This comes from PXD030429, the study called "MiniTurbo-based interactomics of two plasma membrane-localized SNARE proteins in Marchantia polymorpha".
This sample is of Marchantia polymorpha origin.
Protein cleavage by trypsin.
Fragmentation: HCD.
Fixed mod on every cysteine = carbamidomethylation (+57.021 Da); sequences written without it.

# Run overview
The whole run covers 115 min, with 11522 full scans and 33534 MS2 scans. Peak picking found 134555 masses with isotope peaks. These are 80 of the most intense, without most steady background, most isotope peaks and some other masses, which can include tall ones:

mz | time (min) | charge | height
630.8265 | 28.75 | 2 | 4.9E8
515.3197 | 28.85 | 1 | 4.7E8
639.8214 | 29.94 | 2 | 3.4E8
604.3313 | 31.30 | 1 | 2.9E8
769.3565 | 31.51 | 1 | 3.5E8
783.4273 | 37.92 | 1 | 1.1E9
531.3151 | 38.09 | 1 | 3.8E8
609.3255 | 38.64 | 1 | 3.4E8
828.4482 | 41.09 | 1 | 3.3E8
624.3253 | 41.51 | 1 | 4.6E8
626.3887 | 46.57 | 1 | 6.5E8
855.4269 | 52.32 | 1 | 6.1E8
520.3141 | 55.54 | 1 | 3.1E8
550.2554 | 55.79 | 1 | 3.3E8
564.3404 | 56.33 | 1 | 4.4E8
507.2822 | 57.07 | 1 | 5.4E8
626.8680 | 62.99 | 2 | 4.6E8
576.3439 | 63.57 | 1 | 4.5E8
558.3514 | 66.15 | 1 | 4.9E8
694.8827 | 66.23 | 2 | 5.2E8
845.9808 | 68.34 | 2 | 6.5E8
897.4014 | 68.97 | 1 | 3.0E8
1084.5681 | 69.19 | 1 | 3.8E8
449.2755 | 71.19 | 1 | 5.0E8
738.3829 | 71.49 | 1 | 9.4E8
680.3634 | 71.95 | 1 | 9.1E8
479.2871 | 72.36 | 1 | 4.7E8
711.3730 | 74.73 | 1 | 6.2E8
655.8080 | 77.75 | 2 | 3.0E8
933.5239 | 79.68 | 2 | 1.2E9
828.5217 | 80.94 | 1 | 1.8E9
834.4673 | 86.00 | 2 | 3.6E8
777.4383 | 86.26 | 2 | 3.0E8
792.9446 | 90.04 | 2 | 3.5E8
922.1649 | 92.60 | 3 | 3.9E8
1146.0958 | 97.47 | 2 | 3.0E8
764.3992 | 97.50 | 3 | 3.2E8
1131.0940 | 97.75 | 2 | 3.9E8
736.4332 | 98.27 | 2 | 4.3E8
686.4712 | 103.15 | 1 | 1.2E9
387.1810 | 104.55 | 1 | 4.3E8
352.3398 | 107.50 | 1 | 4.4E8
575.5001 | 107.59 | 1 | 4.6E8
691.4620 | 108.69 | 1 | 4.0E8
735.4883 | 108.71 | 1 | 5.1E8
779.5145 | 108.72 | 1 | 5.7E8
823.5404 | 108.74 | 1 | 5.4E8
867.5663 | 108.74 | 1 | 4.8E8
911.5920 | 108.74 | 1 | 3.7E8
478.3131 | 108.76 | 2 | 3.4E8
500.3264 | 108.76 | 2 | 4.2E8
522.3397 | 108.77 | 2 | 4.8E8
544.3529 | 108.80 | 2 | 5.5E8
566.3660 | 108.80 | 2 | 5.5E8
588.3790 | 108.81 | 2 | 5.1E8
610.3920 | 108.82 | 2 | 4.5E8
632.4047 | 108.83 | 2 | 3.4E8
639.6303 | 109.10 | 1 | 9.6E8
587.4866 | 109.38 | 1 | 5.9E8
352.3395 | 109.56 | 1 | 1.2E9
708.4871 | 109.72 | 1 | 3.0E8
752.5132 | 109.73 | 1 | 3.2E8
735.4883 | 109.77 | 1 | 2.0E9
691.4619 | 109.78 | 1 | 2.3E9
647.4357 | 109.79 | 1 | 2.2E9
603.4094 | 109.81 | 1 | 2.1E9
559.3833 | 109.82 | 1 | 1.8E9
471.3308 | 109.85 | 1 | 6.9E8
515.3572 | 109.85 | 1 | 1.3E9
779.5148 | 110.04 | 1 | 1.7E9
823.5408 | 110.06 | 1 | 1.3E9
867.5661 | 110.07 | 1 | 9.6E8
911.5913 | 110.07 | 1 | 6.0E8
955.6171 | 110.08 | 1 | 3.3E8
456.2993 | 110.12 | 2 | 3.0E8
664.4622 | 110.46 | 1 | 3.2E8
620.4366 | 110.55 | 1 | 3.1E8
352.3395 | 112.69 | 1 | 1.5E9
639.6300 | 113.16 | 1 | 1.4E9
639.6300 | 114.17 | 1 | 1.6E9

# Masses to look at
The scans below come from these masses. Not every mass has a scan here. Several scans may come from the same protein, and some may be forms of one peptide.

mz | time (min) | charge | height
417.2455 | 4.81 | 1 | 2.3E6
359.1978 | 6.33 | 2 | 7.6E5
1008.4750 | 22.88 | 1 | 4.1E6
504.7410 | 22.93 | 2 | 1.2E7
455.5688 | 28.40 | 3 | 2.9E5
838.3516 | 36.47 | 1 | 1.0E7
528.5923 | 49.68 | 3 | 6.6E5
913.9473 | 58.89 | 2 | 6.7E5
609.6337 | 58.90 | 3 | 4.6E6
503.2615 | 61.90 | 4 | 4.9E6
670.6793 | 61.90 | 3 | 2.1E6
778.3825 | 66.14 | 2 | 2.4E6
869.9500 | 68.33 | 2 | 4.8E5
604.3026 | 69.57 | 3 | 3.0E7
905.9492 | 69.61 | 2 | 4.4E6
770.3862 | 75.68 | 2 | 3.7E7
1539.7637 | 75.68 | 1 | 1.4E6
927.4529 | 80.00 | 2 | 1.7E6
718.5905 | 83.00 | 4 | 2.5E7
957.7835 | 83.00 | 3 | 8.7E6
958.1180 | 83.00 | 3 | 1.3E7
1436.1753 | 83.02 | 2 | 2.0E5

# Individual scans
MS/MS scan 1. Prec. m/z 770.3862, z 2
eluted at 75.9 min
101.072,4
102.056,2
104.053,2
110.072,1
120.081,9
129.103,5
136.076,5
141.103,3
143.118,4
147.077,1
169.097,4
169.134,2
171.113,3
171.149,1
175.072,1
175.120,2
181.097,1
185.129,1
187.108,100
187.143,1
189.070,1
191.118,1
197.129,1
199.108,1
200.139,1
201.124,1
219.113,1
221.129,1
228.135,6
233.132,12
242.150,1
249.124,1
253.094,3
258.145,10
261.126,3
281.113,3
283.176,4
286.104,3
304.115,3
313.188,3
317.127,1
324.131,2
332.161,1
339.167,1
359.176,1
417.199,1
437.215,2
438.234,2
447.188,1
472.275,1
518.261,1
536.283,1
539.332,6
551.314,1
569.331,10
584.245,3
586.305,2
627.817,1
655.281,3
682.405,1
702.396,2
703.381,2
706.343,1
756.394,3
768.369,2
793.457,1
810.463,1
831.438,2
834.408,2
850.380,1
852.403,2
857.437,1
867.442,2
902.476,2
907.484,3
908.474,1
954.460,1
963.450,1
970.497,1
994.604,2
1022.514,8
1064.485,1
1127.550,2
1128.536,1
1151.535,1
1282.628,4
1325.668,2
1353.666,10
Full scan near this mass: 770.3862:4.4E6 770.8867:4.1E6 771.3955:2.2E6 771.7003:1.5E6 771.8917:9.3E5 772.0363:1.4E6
Ion assignments: 187.108 y2 | 1353.666 b13 | 258.145 y3 | 1022.514 b10 | 228.135 b3 | 136.076 imm. Y | 169.097 y2-18 | 143.118 a2 | 101.072 imm. Q | 1282.628 b12 | 171.113 b2 | 907.484 b9 | 261.126 int(PY) | 253.094 int(HD) | 324.131 int(AHD) | 104.053 imm. M | 1325.668 a13 | 437.215 int(IAHD) | 586.305 b6 | 200.139 a3 | 317.127 int(GMQ) | 110.072 imm. H | 332.161 int(PYA) | 359.176 b4 | 189.070 int(GM) | 518.261 y5 | 447.188 int(DPYA) | 185.129 int(IA)
Candidates, best first:
1. GLGMQVIAHDPYAPA	0.99

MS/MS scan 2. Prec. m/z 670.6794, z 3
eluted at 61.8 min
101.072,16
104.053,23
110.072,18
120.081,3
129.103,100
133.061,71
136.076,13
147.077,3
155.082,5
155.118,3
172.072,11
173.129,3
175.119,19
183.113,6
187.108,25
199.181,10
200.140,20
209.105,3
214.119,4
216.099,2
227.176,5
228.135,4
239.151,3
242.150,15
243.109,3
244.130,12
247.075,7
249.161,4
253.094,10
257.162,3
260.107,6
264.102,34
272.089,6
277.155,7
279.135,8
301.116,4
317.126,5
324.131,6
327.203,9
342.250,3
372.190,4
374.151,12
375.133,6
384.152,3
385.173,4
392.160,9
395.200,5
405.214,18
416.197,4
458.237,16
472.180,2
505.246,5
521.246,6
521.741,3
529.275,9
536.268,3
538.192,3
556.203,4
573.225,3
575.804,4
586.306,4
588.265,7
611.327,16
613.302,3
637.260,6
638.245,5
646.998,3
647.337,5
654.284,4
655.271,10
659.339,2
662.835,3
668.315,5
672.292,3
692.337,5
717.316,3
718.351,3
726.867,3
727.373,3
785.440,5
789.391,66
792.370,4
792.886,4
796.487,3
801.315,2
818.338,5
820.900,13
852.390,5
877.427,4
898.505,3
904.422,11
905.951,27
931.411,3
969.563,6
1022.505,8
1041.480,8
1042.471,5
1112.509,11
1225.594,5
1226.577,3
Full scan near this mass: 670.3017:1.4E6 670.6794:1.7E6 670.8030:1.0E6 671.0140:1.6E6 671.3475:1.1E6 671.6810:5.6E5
Ion assignments: 789.391 y7 | 905.951 y17^2 | 104.053 imm. M | 200.140 b2 | 175.119 y1 | 110.072 imm. H | 101.072 imm. Q | 611.327 b12^2 | 458.237 y4 | 820.900 y15^2 | 136.076 imm. Y | 904.422 y8 | 1112.509 y10 | 529.275 y5 | 1041.480 y9 | 183.113 b2-17 | 521.246 y9^2 | 324.131 int(AHD) | 969.563 b10 | 647.337 y18^3 iso1 | 395.200 y7^2 | 785.440 b8 | 692.337 y6 | 1225.594 y11 | 317.126 int(GMQ) | 228.135 int(GLG) | 416.197 int(GMQV) | 646.998 y18^3 | 718.351 y13-17^2 | 662.835 y12^2 | 613.302 y11^2 | 239.151 b3-18 | 257.162 b3 | 727.373 y13^2 iso1 | 726.867 y13^2
Candidates, best first:
1. AKGLGMQVIAHDPYAPADR	0.99

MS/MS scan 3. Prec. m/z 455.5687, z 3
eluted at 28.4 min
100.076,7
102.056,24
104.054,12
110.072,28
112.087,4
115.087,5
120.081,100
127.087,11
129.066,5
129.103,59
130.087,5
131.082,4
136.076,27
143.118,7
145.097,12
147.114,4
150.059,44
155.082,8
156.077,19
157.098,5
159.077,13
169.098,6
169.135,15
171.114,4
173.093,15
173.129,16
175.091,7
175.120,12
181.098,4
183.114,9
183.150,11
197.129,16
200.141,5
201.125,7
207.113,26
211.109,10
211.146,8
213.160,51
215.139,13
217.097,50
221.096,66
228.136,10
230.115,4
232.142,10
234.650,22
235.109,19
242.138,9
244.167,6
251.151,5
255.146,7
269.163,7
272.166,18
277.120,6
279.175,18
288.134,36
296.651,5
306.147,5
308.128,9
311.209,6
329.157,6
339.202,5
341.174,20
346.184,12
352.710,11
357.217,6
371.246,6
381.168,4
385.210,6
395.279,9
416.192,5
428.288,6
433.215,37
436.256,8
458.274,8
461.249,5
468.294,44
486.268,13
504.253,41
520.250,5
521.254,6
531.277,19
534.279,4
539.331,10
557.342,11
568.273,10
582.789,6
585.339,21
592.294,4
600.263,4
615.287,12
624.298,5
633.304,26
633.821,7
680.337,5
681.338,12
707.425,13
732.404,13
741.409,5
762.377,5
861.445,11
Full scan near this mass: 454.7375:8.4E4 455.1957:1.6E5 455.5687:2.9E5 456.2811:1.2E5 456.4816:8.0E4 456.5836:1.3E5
Ion assignments: 120.081 imm. F | 504.253 y5 | 433.215 y4 | 633.304 y6 | 102.056 imm. E | 585.339 b5 | 173.129 a2 | 732.404 b6 | 486.268 b4 | 175.120 y1 | 346.184 y3 | 615.287 y6-18 | 861.445 b7 | 557.342 a5 | 232.142 y2 | 183.114 b2-18 | 458.274 a4 | 201.125 b2 | 357.217 b3 | 582.789 y10^2 | 329.157 y3-17 | 416.192 y4-17 | 624.298 y11-18^2 | 112.087 imm. R-17
Candidates, best first:
1. VTREVFEASNGR	0.99

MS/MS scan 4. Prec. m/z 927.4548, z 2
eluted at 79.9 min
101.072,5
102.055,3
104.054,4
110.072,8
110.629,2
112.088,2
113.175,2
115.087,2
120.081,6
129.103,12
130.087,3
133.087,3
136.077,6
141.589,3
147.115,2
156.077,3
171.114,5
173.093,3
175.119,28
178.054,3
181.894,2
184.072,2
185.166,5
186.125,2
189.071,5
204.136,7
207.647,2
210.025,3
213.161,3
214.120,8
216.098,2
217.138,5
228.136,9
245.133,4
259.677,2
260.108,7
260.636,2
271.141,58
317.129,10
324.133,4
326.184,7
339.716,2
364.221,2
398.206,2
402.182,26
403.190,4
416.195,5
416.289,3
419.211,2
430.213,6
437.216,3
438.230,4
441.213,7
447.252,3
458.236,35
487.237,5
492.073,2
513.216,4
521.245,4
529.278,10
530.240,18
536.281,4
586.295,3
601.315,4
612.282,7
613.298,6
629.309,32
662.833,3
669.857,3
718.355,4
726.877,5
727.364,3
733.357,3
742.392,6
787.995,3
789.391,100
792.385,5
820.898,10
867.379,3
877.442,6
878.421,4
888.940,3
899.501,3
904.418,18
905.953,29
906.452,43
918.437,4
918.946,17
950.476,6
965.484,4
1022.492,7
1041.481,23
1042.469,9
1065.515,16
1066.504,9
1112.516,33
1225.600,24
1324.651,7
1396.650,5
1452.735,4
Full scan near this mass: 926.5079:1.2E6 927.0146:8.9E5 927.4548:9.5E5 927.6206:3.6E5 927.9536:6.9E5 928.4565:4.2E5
Relative to scan 2, the neutral mass is about 156.12 Da lighter. Shared peaks include that scan's y8, y9, y9^2, y10, y11, y11^2, y12^2 and y15^2. Shifted by that mass: that scan's b8 to 629.309 (b6 here).
Ion assignments: 789.391 y7 | 271.141 b3 | 458.236 y4 | 1112.516 y10 | 629.309 b6 | 175.119 y1 | 402.182 b4 | 1225.600 y11 | 1041.481 y9 | 530.240 b5 | 904.418 y8 | 918.946 precursor-17^2 | 1065.515 b10 | 317.129 int(GMQ) | 820.898 y15^2 | 529.278 y5 | 228.136 int(QV) | 110.072 imm. H | 214.120 b2 | 1324.651 y12 | 260.108 int(MQ) | 612.282 b6-17 | 441.213 y4-17 | 877.442 y16^2 | 430.213 int(LGMQ) | 613.298 y11^2 | 136.077 imm. Y | 742.392 b7 | 416.195 int(GMQV) | 189.071 int(GM) | 101.072 imm. Q | 792.385 y14^2 | 185.166 int(VI-28) | 171.114 int(LG) | 324.133 int(AHD) | 104.054 imm. M | 718.355 y13-17^2 | 601.315 a6 | 521.245 y9^2 | 1452.735 y13 | 918.437 precursor-18^2 | 513.216 b5-17 | 662.833 y12^2 | 437.216 int(IAHD) | 213.161 int(VI) | 186.125 a2 | 112.088 imm. R-17
Candidates, best first:
1. [Carbamyl]-GLGMQVIAHDPYAPADR	0.85
2. other	0.15

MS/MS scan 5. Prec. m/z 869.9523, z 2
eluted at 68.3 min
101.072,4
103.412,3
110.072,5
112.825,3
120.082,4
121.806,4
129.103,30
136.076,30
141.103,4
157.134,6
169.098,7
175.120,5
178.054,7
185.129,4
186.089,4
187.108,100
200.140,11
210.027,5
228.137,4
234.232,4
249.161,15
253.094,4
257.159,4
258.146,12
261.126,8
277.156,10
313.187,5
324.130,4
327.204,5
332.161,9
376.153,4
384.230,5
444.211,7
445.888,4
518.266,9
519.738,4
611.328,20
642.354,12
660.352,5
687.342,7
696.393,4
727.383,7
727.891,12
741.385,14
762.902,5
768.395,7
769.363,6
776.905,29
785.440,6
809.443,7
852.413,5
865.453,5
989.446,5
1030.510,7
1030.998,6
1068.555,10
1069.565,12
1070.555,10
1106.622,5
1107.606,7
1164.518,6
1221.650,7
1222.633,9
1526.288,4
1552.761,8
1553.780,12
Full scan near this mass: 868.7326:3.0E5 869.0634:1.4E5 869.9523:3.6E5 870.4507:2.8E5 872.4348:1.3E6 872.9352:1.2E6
Relative to scan 1, this peptide measures about 199.13 Da heavier. The peaks in common include scan 1's y2, y3 and y5. Shifted by that mass: that scan's b6 to 785.440 (b8 here), b9 to 1106.622 (b11 here), b10 to 1221.650 (b12 here).
Ion assignments: 187.108 y2 | 136.076 imm. Y | 776.905 b15^2 | 611.328 b12^2 | 741.385 b14^2 | 258.146 y3 | 200.140 b2 | 332.161 int(PYA) | 518.266 y5 | 261.126 int(PY) | 169.098 y2-18 | 768.395 b15-17^2 | 1221.650 b12 | 785.440 b8 | 157.134 int(IA-28) | 1106.622 b11 | 110.072 imm. H | 228.137 int(QV) | 185.129 int(IA) | 376.153 int(DPY) | 324.130 int(AHD) | 253.094 int(HD) | 257.159 b3 | 101.072 imm. Q
Candidates, best first:
1. AKGLGMQVIAHDPYAPA	0.85
2. other	0.15

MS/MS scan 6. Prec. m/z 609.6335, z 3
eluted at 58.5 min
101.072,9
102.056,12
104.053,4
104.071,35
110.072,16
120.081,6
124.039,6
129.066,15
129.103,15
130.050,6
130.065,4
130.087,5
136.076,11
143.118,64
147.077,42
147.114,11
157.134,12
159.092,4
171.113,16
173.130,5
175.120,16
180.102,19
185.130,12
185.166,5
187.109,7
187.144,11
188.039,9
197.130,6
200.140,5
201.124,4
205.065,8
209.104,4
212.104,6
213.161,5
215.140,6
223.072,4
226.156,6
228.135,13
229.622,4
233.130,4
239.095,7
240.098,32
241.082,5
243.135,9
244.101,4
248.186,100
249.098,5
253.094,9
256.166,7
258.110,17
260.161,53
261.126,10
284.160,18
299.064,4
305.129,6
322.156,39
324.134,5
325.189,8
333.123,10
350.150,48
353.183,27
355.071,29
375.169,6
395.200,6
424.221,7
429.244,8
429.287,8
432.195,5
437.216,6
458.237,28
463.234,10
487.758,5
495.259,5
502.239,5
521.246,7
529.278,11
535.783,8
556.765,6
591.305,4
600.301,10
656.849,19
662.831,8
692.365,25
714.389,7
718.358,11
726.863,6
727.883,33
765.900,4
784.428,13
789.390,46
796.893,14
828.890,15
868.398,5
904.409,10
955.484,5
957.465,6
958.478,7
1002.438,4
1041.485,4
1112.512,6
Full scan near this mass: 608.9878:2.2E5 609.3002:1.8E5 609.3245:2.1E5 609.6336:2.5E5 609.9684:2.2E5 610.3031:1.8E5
Compared with scan 4, the neutral mass is about 27.02 Da lighter. Recurring here: scan 4's y4, y5, y7, y8, y9, y9^2, y10 and y12^2. Moved by the same mass: that scan's b4 to 375.169.
Ion assignments: 143.118 a2 | 789.390 y7 | 458.237 y4 | 110.072 imm. H | 171.113 b2 | 175.120 y1 | 828.890 y15^2 | 796.893 y15-64^2 | 228.135 b3 | 136.076 imm. Y | 718.358 y13-17^2 | 529.278 y5 | 904.409 y8 | 333.123 int(GM[Oxidation]Q) | 101.072 imm. Q | 662.831 y12^2 | 521.246 y9^2 | 726.863 y13^2 | 395.200 y7^2 | 1112.512 y10 | 375.169 b4 | 556.765 y10^2 | 437.216 int(IAHD) | 432.195 int(GM[Oxidation]QV) | 200.140 a3 | 229.622 y4^2 | 1041.485 y9 | 104.053 imm. M
Candidates, best first:
1. GLGM[Oxidation]QVIAHDPYAPADR	0.99

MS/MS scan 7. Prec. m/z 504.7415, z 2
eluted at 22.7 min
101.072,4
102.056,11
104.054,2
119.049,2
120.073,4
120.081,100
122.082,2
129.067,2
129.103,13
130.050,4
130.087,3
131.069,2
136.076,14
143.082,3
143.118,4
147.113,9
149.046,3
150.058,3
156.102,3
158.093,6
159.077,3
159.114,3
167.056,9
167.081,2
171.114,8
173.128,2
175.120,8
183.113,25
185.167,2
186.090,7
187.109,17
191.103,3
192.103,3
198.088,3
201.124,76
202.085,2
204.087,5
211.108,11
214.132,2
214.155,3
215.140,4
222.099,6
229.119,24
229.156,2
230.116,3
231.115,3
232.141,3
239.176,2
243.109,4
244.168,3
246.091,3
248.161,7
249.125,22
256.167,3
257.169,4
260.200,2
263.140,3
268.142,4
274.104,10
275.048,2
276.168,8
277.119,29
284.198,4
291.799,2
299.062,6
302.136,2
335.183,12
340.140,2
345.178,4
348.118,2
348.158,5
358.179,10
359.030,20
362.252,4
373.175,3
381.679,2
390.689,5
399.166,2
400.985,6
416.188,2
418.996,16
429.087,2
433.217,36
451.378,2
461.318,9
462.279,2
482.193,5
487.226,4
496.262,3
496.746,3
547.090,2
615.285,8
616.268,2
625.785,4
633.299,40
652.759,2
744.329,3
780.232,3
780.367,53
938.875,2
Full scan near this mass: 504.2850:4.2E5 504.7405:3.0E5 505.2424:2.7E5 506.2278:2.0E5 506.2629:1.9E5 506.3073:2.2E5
Relative to scan 3, this peptide measures about 356.22 Da lighter. The peaks in common include scan 3's y1, y2, y4 and y6. Moved by the same mass: scan 3's b5 to 229.119 (b2 here).
Ion assignments: 120.081 imm. F | 201.124 a2 | 780.367 y7 | 633.299 y6 | 433.217 y4 | 277.119 int(FE) | 229.119 b2 | 249.125 int(FE-28) | 211.108 b2-18 | 102.056 a1 | 358.179 b3-18 | 615.285 y6-18 | 175.120 y1 | 158.093 y1-17 | 390.689 y7^2 | 348.158 int(FEA) | 487.226 b4-18 | 232.141 y2 | 159.077 int(AS) | 616.268 y6-17 | 416.188 y4-17 | 214.132 y2-18 | 381.679 y7-18^2
Candidates, best first:
1. EVFEASNGR	0.95

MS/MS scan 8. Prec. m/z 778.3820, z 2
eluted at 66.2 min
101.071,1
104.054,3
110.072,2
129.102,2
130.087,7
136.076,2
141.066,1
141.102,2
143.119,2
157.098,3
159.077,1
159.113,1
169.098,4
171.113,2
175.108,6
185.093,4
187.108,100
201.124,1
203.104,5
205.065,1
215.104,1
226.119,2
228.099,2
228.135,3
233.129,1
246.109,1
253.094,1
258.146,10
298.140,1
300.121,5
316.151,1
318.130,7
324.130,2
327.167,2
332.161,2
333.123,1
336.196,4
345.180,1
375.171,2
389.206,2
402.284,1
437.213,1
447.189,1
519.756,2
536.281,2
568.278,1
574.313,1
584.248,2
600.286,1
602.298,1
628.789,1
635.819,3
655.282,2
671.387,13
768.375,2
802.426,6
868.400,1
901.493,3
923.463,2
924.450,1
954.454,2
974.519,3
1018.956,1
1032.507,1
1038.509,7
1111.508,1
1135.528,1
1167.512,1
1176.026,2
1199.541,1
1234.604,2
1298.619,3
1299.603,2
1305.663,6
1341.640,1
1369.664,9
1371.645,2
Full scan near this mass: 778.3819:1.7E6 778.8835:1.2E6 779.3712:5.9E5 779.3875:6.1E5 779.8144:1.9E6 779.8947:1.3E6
Relative to scan 1, this peptide measures about 15.99 Da heavier. The peaks in common include that scan's b2, b3, y2 and y3. Shifted by that mass: that scan's b4 to 375.171, b6 to 602.298, b10 to 1038.509, b12 to 1298.619, b13 to 1369.664.
Ion assignments: 187.108 y2 | 258.146 y3 | 1369.664 b13 | 1038.509 b10 | 1305.663 b13-64 | 169.098 y2-18 | 104.054 imm. M | 1298.619 b12 | 228.135 b3 | 136.076 imm. Y | 143.119 a2 | 519.756 b10^2 | 324.130 int(AHD) | 332.161 int(PYA) | 171.113 b2 | 110.072 imm. H | 375.171 b4 | 447.189 int(DPYA) | 437.213 int(IAHD) | 101.071 imm. Q | 253.094 int(HD) | 205.065 int(GM[Oxidation]) | 602.298 b6 | 333.123 int(GM[Oxidation]Q) | 568.278 b11^2
Candidates, best first:
1. GLGM[Oxidation]QVIAHDPYAPA	0.99

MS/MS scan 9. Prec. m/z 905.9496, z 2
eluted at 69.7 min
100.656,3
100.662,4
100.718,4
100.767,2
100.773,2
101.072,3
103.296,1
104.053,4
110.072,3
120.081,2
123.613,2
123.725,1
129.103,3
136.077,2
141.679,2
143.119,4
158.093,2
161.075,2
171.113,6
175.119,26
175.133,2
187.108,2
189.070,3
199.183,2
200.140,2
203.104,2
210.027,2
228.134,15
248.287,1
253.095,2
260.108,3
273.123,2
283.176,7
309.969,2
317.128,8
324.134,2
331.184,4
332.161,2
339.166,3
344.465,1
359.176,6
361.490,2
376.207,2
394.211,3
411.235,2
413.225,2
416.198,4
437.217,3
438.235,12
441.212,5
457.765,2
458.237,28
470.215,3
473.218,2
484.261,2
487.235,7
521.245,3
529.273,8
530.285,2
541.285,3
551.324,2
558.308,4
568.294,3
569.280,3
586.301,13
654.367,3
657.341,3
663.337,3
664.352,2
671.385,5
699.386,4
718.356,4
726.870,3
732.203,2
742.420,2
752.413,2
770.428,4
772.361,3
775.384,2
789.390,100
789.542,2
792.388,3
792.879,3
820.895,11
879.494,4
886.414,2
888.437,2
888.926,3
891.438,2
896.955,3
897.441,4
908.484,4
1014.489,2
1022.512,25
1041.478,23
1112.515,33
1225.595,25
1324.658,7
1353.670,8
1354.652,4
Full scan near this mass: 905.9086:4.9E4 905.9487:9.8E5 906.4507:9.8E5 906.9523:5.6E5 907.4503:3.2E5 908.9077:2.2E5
Against scan 6, the neutral mass is about 15.99 Da lighter. The peaks in common include that scan's y1, y4, y5, y7, y9, y9^2, y10 and y13^2. Shifted by that mass, divided by the ion's charge: that scan's b4 to 359.176, y15^2 to 820.895.
Ion assignments: 789.390 y7 | 1112.515 y10 | 458.237 y4 | 175.119 y1 | 1022.512 b10 | 1225.595 y11 | 1041.478 y9 | 228.134 b3 | 586.301 b6 | 820.895 y15^2 | 317.128 int(GMQ) | 529.273 y5 | 1353.670 b13 | 487.235 b5 | 1324.658 y12 | 171.113 b2 | 359.176 b4 | 441.212 y4-17 | 699.386 b7 | 770.428 b8 | 558.308 a6 | 143.119 a2 | 897.441 precursor-17^2 | 104.053 imm. M | 718.356 y13-17^2 | 416.198 int(GMQV) | 792.388 y14^2 | 521.245 y9^2 | 437.217 int(IAHD) | 101.072 imm. Q | 568.294 b6-18 | 110.072 imm. H | 189.070 int(GM) | 896.955 precursor-18^2 | 260.108 int(MQ) | 470.215 b5-17 | 726.870 y13^2 | 569.280 b6-17 | 772.361 y7-17 | 886.414 y8-18 | 161.075 int(GM-28) | 253.095 int(HD) | 158.093 y1-17 | 324.134 int(AHD) | 332.161 int(PYA) | 200.140 a3 | 752.413 b8-18 | 273.123 y2-17 | 136.077 imm. Y
Candidates, best first:
1. GLGMQVIAHDPYAPADR	0.99

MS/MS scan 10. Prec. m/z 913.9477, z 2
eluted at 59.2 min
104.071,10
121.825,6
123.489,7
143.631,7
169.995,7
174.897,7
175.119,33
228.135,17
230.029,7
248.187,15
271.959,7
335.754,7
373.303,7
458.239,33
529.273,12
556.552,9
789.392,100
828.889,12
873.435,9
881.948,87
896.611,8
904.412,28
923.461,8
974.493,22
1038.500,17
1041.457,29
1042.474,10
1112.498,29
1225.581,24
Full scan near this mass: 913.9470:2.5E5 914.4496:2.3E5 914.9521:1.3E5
The same neutral mass as scan 6, in a different charge state. Recurring here: scan 6's b3, y1, y4, y5, y7, y8, y10 and y15^2.
Ion assignments: 789.392 y7 | 881.948 precursor-64^2 | 458.239 y4 | 175.119 y1 | 1112.498 y10 | 1041.457 y9 | 904.412 y8 | 1225.581 y11 | 228.135 b3 | 1038.500 b10 | 828.889 y15^2 | 529.273 y5 | 923.461 b9
Candidates, best first:
1. GLGM[Oxidation]QVIAHDPYAPADR	0.99

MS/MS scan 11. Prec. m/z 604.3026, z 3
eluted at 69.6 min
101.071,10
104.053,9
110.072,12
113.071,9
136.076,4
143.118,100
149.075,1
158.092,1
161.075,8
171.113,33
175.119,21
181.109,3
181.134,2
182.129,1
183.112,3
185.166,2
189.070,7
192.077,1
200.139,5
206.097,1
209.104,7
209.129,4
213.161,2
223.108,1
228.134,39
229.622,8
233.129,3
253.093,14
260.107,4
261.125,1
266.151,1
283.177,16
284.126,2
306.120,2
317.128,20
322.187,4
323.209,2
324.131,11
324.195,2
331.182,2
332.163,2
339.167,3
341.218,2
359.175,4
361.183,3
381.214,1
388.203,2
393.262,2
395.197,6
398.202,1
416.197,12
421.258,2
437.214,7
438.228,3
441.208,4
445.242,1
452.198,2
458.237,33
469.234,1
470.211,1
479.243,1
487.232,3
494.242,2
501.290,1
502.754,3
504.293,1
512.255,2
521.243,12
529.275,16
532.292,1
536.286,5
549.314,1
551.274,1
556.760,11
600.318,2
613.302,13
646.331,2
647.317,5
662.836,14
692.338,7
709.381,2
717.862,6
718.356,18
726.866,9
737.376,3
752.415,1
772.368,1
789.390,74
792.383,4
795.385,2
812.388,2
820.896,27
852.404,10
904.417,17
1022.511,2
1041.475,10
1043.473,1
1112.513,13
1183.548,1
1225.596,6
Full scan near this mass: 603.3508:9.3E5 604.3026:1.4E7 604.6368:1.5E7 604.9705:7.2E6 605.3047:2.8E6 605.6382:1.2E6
Same neutral mass as scan 9, in a different charge state and at about the same time. Recurring here: that scan's y7, y9, y9^2, y10, y11, y13^2, y14^2 and y15^2.
Ion assignments: 143.118 a2 | 789.390 y7 | 228.134 b3 | 458.237 y4 | 171.113 b2 | 820.896 y15^2 | 175.119 y1 | 317.128 int(GMQ) | 718.356 y13-17^2 | 904.417 y8 | 529.275 y5 | 662.836 y12^2 | 253.093 int(HD) | 1112.513 y10 | 613.302 y11^2 | 416.197 int(GMQV) | 521.243 y9^2 | 110.072 imm. H | 556.760 y10^2 | 324.131 int(AHD) | 101.071 imm. Q | 1041.475 y9 | 726.866 y13^2 | 104.053 imm. M | 229.622 y4^2 | 161.075 int(GM-28) | 189.070 int(GM) | 437.214 int(IAHD) | 209.104 int(AH) | 692.338 y6 | 717.862 y13-18^2 | 395.197 y7^2 | 1225.596 y11 | 200.139 a3 | 441.208 y4-17 | 260.107 int(MQ) | 136.076 imm. Y | 792.383 y14^2 | 322.187 int(IAH) | 359.175 b4 | 233.129 int(PY-28) | 487.232 b5 | 361.183 y3 | 181.109 int(AH-28) | 502.754 b10-18^2 | 341.218 int(QVI) | 812.388 y15-17^2 | 284.126 int(PAD) | 331.182 a4 | 185.166 int(VI-28) | 213.161 int(VI) | 1022.511 b10 | 421.258 int(VIAH) | 332.163 int(PYA) | 261.125 int(PY) | 551.274 b11-18^2 | 470.211 b5-17 | 772.368 y7-17 | 158.092 y1-17 | 752.415 b8-18 | 445.242 b9-18^2
Candidates, best first:
1. GLGMQVIAHDPYAPADR	0.99

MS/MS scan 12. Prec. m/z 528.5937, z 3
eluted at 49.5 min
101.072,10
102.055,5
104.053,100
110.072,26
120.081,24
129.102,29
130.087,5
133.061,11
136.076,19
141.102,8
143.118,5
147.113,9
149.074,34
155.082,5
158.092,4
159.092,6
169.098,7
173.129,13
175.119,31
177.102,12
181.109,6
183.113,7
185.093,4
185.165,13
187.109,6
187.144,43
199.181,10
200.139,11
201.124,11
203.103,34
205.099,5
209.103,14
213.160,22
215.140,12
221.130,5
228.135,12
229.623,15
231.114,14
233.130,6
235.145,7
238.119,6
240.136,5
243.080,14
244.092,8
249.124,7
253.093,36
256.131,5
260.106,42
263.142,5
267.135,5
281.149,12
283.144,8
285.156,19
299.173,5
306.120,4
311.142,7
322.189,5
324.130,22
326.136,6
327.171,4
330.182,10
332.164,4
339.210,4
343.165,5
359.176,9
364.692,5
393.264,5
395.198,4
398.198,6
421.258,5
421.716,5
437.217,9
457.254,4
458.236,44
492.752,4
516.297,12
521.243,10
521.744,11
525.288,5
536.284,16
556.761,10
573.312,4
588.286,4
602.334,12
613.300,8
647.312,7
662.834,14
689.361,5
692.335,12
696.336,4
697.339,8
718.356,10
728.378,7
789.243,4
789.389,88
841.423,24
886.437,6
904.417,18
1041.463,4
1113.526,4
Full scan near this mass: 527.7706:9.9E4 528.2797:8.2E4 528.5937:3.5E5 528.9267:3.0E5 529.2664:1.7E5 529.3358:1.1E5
Relative to scan 9, the neutral mass is about 227.13 Da lighter. Shared peaks include that scan's y1, y4, y7, y9 and y9^2. Shifted by that mass, divided by the ion's charge: scan 9's b5 to 260.106 (b2 here), b6 to 359.176 (b3 here), y13^2 to 613.300 (y11^2 here).
Ion assignments: 104.053 imm. M | 789.389 y7 | 458.236 y4 | 260.106 b2 | 175.119 y1 | 110.072 imm. H | 324.130 int(AHD) | 136.076 imm. Y | 904.417 y8 | 229.623 y4^2 | 662.834 y12^2 | 243.080 b2-17 | 692.335 y6 | 521.744 y9^2 iso1 | 521.243 y9^2 | 101.072 imm. Q | 556.761 y10^2 | 718.356 y13-17^2 | 359.176 b3 | 437.217 int(IAHD) | 613.300 y11^2 | 398.198 b7^2 | 256.131 y5-18^2 | 525.288 b5-18 | 421.258 int(VIAH) | 322.189 int(IAH) | 240.136 int(APA) | 158.092 y1-17 | 395.198 y7^2 | 696.336 b13-18^2 | 332.164 b6-17^2 | 1041.463 y9
Candidates, best first:
1. MQVIAHDPYAPADR	0.99

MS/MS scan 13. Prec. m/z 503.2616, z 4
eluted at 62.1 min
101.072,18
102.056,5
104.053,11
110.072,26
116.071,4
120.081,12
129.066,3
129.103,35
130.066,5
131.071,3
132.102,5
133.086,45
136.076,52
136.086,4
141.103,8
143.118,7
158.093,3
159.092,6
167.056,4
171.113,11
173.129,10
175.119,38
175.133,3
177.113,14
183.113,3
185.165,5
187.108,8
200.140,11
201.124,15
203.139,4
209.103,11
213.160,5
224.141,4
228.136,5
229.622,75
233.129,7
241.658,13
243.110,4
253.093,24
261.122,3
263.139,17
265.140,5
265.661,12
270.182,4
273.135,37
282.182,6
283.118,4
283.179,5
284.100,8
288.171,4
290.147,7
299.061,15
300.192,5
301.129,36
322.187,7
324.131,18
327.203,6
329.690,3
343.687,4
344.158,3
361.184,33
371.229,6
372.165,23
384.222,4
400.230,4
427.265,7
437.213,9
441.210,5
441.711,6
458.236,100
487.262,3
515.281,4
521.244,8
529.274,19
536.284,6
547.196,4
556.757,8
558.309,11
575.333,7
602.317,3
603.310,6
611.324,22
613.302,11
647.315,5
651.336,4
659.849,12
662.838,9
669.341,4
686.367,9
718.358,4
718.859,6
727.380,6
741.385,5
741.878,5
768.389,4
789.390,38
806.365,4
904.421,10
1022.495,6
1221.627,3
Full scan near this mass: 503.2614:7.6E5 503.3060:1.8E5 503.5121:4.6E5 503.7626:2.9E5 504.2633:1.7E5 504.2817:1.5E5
The same neutral mass as scan 2, at another charge and at about the same time. Recurring here: scan 2's y1, y4, y5, y7, y8, y9^2, y11^2 and y12^2.
Ion assignments: 458.236 y4 | 229.622 y4^2 | 136.076 imm. Y | 789.390 y7 | 175.119 y1 | 361.184 y3 | 110.072 imm. H | 253.093 int(HD) | 611.324 b12^2 | 529.274 y5 | 101.072 imm. Q | 324.131 int(AHD) | 177.113 b4-17^2 | 659.849 b13^2 | 200.140 b2 | 171.113 int(GL) | 104.053 imm. M | 613.302 y11^2 | 209.103 int(AH) | 558.309 b6 | 904.421 y8 | 437.213 int(IAHD) | 662.838 y12^2 | 686.367 b7 | 521.244 y9^2 | 556.757 y10^2 | 233.129 int(PY-28) | 290.147 y2 | 427.265 b5 | 143.118 int(GL-28) | 322.187 int(IAH) | 718.859 y13-17^2 iso1 | 441.210 y4-17 | 213.160 int(VI) | 265.140 y5^2 | 228.136 int(QV) | 741.385 b14^2 | 185.165 int(VI-28) | 669.341 b7-17 | 768.389 b15-17^2 | 343.687 b7^2 | 718.358 y13-17^2 | 651.336 b13-17^2 | 602.317 b12-18^2 | 344.158 y3-17 | 261.122 int(PY) | 183.113 b2-17 | 158.093 y1-17
Candidates, best first:
1. AKGLGMQVIAHDPYAPADR	0.99

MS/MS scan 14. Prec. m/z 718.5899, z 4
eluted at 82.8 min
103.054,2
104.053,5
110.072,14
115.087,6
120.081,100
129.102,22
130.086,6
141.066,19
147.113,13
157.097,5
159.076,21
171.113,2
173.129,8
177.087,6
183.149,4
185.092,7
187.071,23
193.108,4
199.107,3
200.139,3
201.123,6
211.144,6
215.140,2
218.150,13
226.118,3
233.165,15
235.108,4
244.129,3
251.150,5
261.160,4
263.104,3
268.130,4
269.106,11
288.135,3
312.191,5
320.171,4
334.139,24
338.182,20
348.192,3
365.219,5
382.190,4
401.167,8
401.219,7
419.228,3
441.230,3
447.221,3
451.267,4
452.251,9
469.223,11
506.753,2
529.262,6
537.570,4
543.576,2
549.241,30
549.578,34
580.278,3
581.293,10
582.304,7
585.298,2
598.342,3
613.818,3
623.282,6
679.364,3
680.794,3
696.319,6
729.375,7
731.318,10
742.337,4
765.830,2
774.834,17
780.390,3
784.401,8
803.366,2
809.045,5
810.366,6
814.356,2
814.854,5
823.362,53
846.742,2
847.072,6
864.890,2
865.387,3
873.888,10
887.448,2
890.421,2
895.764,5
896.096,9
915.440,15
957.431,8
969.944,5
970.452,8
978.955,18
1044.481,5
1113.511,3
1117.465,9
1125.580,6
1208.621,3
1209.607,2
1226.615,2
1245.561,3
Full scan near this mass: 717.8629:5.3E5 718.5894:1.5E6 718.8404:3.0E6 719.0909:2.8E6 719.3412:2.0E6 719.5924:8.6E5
Ion assignments: 120.081 imm. F | 823.362 y14^2 | 549.578 y14^3 iso1 | 549.241 y14^3 | 334.139 b3 | 187.071 b2 | 129.102 y1-18 | 159.076 a2 | 338.182 int(SLH) | 978.955 y17^2 | 774.834 y13^2 | 915.440 b8 | 233.165 int(FI-28) | 110.072 imm. H | 218.150 y2 | 147.113 y1 | 469.223 int(SLHM) | 269.106 int(HM) | 581.293 y5 | 731.318 y12^2 | 873.888 y15^2 | 896.096 y23^3 iso1 | 452.251 y4 | 1117.465 y9 | 957.431 y8 | 784.401 b7 | 970.452 y17-17^2 | 401.167 int(PSTD) | 185.092 int(PS) | 130.086 y1-17 | 1125.580 b10 | 211.144 int(PL) | 201.123 y2-17 | 810.366 y7 | 847.072 y22^3 iso1 | 529.262 int(PSTDK) | 623.282 y10^2 | 696.319 y6 | 365.219 y3 | 157.097 int(PS-28) | 312.191 int(PLT) | 809.045 y21^3 | 104.053 imm. M | 251.150 int(LH) | 1044.481 y18^2 | 814.854 y14-17^2 | 895.764 y23^3 | 969.944 y17-18^2 | 235.108 int(SF) | 261.160 int(FI) | 320.171 int(SLH-18) | 183.149 int(PL-28) | 451.267 int(ISLH) | 742.337 y19^3 | 382.190 int(LHM) | 419.228 a4 | 348.192 y3-17 | 613.818 b11^2 | 865.387 y15-18^2 iso1 | 200.139 y2-18 | 680.794 y11^2 | 244.129 int(DK) | 1245.561 y10 | 1208.621 b11-18 | 199.107 int(TP) | 263.104 int(DF) | 447.221 b4 | 814.356 y14-18^2 | 171.113 int(TP-28) | 887.448 a8 | 864.890 y15-18^2 | 1226.615 b11 | 215.140 int(LT) | 846.742 y22^3 | 506.753 b9^2 | 765.830 y13-18^2
Candidates, best first:
1. ADFISLHMPLTPSTDKCFNDESFAK	0.99

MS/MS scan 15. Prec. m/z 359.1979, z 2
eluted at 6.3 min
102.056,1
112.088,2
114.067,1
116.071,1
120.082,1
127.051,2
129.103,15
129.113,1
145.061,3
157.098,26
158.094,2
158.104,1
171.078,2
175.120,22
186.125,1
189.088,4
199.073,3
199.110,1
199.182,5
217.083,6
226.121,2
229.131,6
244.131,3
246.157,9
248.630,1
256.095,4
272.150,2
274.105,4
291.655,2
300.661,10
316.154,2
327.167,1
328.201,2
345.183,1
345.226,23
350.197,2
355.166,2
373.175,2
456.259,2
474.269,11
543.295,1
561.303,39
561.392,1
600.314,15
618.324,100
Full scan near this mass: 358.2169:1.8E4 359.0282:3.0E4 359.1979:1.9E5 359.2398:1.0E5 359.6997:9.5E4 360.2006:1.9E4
Ion assignments: 618.324 y6 | 561.303 y5 | 157.098 b2 | 345.226 y3 | 175.120 y1 | 129.103 a2 | 600.314 y6-18 | 474.269 y4 | 300.661 y6-18^2 | 246.157 y2 | 229.131 y2-17 | 217.083 int(SE) | 189.088 int(SE-28) | 274.105 int(GSE) | 256.095 int(GSE-18) | 145.061 int(GS) | 199.073 int(SE-18) | 244.131 b3 | 158.094 y1-17 | 456.259 y4-18 | 328.201 y3-17 | 112.088 imm. R-17 | 350.197 precursor-18^2 | 272.150 y5-18^2 | 127.051 int(GS-18) | 316.154 int(SEV) | 373.175 b4 | 355.166 b4-18 | 226.121 b3-18 | 543.295 y5-18 | 102.056 imm. E | 129.113 imm. R
Candidates, best first:
1. VGSEVAR	0.99

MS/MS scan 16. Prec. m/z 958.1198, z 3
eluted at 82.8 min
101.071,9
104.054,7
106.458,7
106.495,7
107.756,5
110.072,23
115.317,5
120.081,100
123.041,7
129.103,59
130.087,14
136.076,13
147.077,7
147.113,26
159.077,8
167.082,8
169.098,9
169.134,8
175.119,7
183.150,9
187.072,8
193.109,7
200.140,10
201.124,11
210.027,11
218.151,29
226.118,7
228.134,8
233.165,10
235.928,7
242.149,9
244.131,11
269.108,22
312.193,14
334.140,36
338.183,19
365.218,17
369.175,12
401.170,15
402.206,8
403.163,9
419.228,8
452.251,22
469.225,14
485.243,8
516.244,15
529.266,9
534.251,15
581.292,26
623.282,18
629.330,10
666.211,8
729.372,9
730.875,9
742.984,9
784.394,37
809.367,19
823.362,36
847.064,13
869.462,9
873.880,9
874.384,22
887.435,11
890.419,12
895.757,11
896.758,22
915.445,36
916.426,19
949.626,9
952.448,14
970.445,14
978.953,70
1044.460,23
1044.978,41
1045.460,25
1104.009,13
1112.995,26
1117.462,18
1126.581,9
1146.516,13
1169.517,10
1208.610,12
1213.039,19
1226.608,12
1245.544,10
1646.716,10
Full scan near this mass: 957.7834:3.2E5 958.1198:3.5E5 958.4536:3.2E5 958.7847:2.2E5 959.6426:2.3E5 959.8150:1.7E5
Ion assignments: 120.081 imm. F | 978.953 y17^2 | 129.103 y1-18 | 784.394 b7 | 915.445 b8 | 823.362 y14^2 | 334.140 b3 | 218.151 y2 | 1112.995 y19^2 | 147.113 y1 | 581.292 y5 | 1044.460 y18^2 | 110.072 imm. H | 452.251 y4 | 269.108 int(HM) | 874.384 y15^2 iso1 | 1213.039 y21^2 | 338.183 int(SLH) | 1117.462 y9 | 623.282 y10^2 | 365.218 y3 | 516.244 b5-18 | 534.251 b5 | 130.087 y1-17 | 469.225 int(SLHM) | 970.445 y17-17^2 | 312.193 int(PLT) | 1104.009 y19-18^2 | 1208.610 b11-18 | 1226.608 b11 | 895.757 y23^3 | 201.124 y2-17 | 244.131 int(DK) | 1245.544 y10 | 629.330 b6-18 | 200.140 y2-18 | 873.880 y15^2 | 187.072 b2 | 159.077 a2 | 104.054 imm. M
Candidates, best first:
1. ADFISLHMPLTPSTDKCFNDESFAK picked at isotope +1	0.99

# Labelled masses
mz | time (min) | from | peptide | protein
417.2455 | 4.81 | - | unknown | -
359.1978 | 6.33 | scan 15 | VGSEVAR | D-3-phosphoglycerate dehydrogenase (A0A2R6X868)
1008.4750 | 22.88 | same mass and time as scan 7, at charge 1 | EVFEASNGR | D-3-phosphoglycerate dehydrogenase (A0A2R6X868)
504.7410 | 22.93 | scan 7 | EVFEASNGR | D-3-phosphoglycerate dehydrogenase (A0A2R6X868)
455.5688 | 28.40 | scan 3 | VTREVFEASNGR | D-3-phosphoglycerate dehydrogenase (A0A2R6X868)
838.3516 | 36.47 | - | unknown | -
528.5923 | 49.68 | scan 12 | MQVIAHDPYAPADR | D-3-phosphoglycerate dehydrogenase (A0A2R6X868)
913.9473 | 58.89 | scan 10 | GLGM[Oxidation]QVIAHDPYAPADR | D-3-phosphoglycerate dehydrogenase (A0A2R6X868)
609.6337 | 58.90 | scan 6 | GLGM[Oxidation]QVIAHDPYAPADR | D-3-phosphoglycerate dehydrogenase (A0A2R6X868)
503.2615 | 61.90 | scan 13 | AKGLGMQVIAHDPYAPADR | D-3-phosphoglycerate dehydrogenase (A0A2R6X868)
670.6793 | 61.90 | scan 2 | AKGLGMQVIAHDPYAPADR | D-3-phosphoglycerate dehydrogenase (A0A2R6X868)
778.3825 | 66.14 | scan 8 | GLGM[Oxidation]QVIAHDPYAPA | D-3-phosphoglycerate dehydrogenase (A0A2R6X868)
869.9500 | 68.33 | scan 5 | AKGLGMQVIAHDPYAPA | D-3-phosphoglycerate dehydrogenase (A0A2R6X868)
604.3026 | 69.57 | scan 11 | GLGMQVIAHDPYAPADR | D-3-phosphoglycerate dehydrogenase (A0A2R6X868)
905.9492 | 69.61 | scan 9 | GLGMQVIAHDPYAPADR | D-3-phosphoglycerate dehydrogenase (A0A2R6X868)
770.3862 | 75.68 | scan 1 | GLGMQVIAHDPYAPA | D-3-phosphoglycerate dehydrogenase (A0A2R6X868)
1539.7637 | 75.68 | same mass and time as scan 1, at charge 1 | GLGMQVIAHDPYAPA | D-3-phosphoglycerate dehydrogenase (A0A2R6X868)
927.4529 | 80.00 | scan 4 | [Carbamyl]-GLGMQVIAHDPYAPADR | D-3-phosphoglycerate dehydrogenase (A0A2R6X868)
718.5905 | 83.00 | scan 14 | ADFISLHMPLTPSTDKCFNDESFAK | D-3-phosphoglycerate dehydrogenase (A0A2R6X868)
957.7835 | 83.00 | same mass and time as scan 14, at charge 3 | ADFISLHMPLTPSTDKCFNDESFAK | D-3-phosphoglycerate dehydrogenase (A0A2R6X868)
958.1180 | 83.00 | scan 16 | ADFISLHMPLTPSTDKCFNDESFAK picked at isotope +1 | D-3-phosphoglycerate dehydrogenase (A0A2R6X868)
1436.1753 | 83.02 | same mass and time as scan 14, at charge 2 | ADFISLHMPLTPSTDKCFNDESFAK | D-3-phosphoglycerate dehydrogenase (A0A2R6X868)

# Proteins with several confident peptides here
- Scans 1, 2, 3, 4, 5, 6, 7, 8, 9, 10, 11, 12, 13, 14, 15 and 16: 9 peptides of D-3-phosphoglycerate dehydrogenase (MARPO_0030s0029, A0A2R6X868). These scans cover residues 141-152, 239-245, 247-265 and 283-307 of its 630 residues.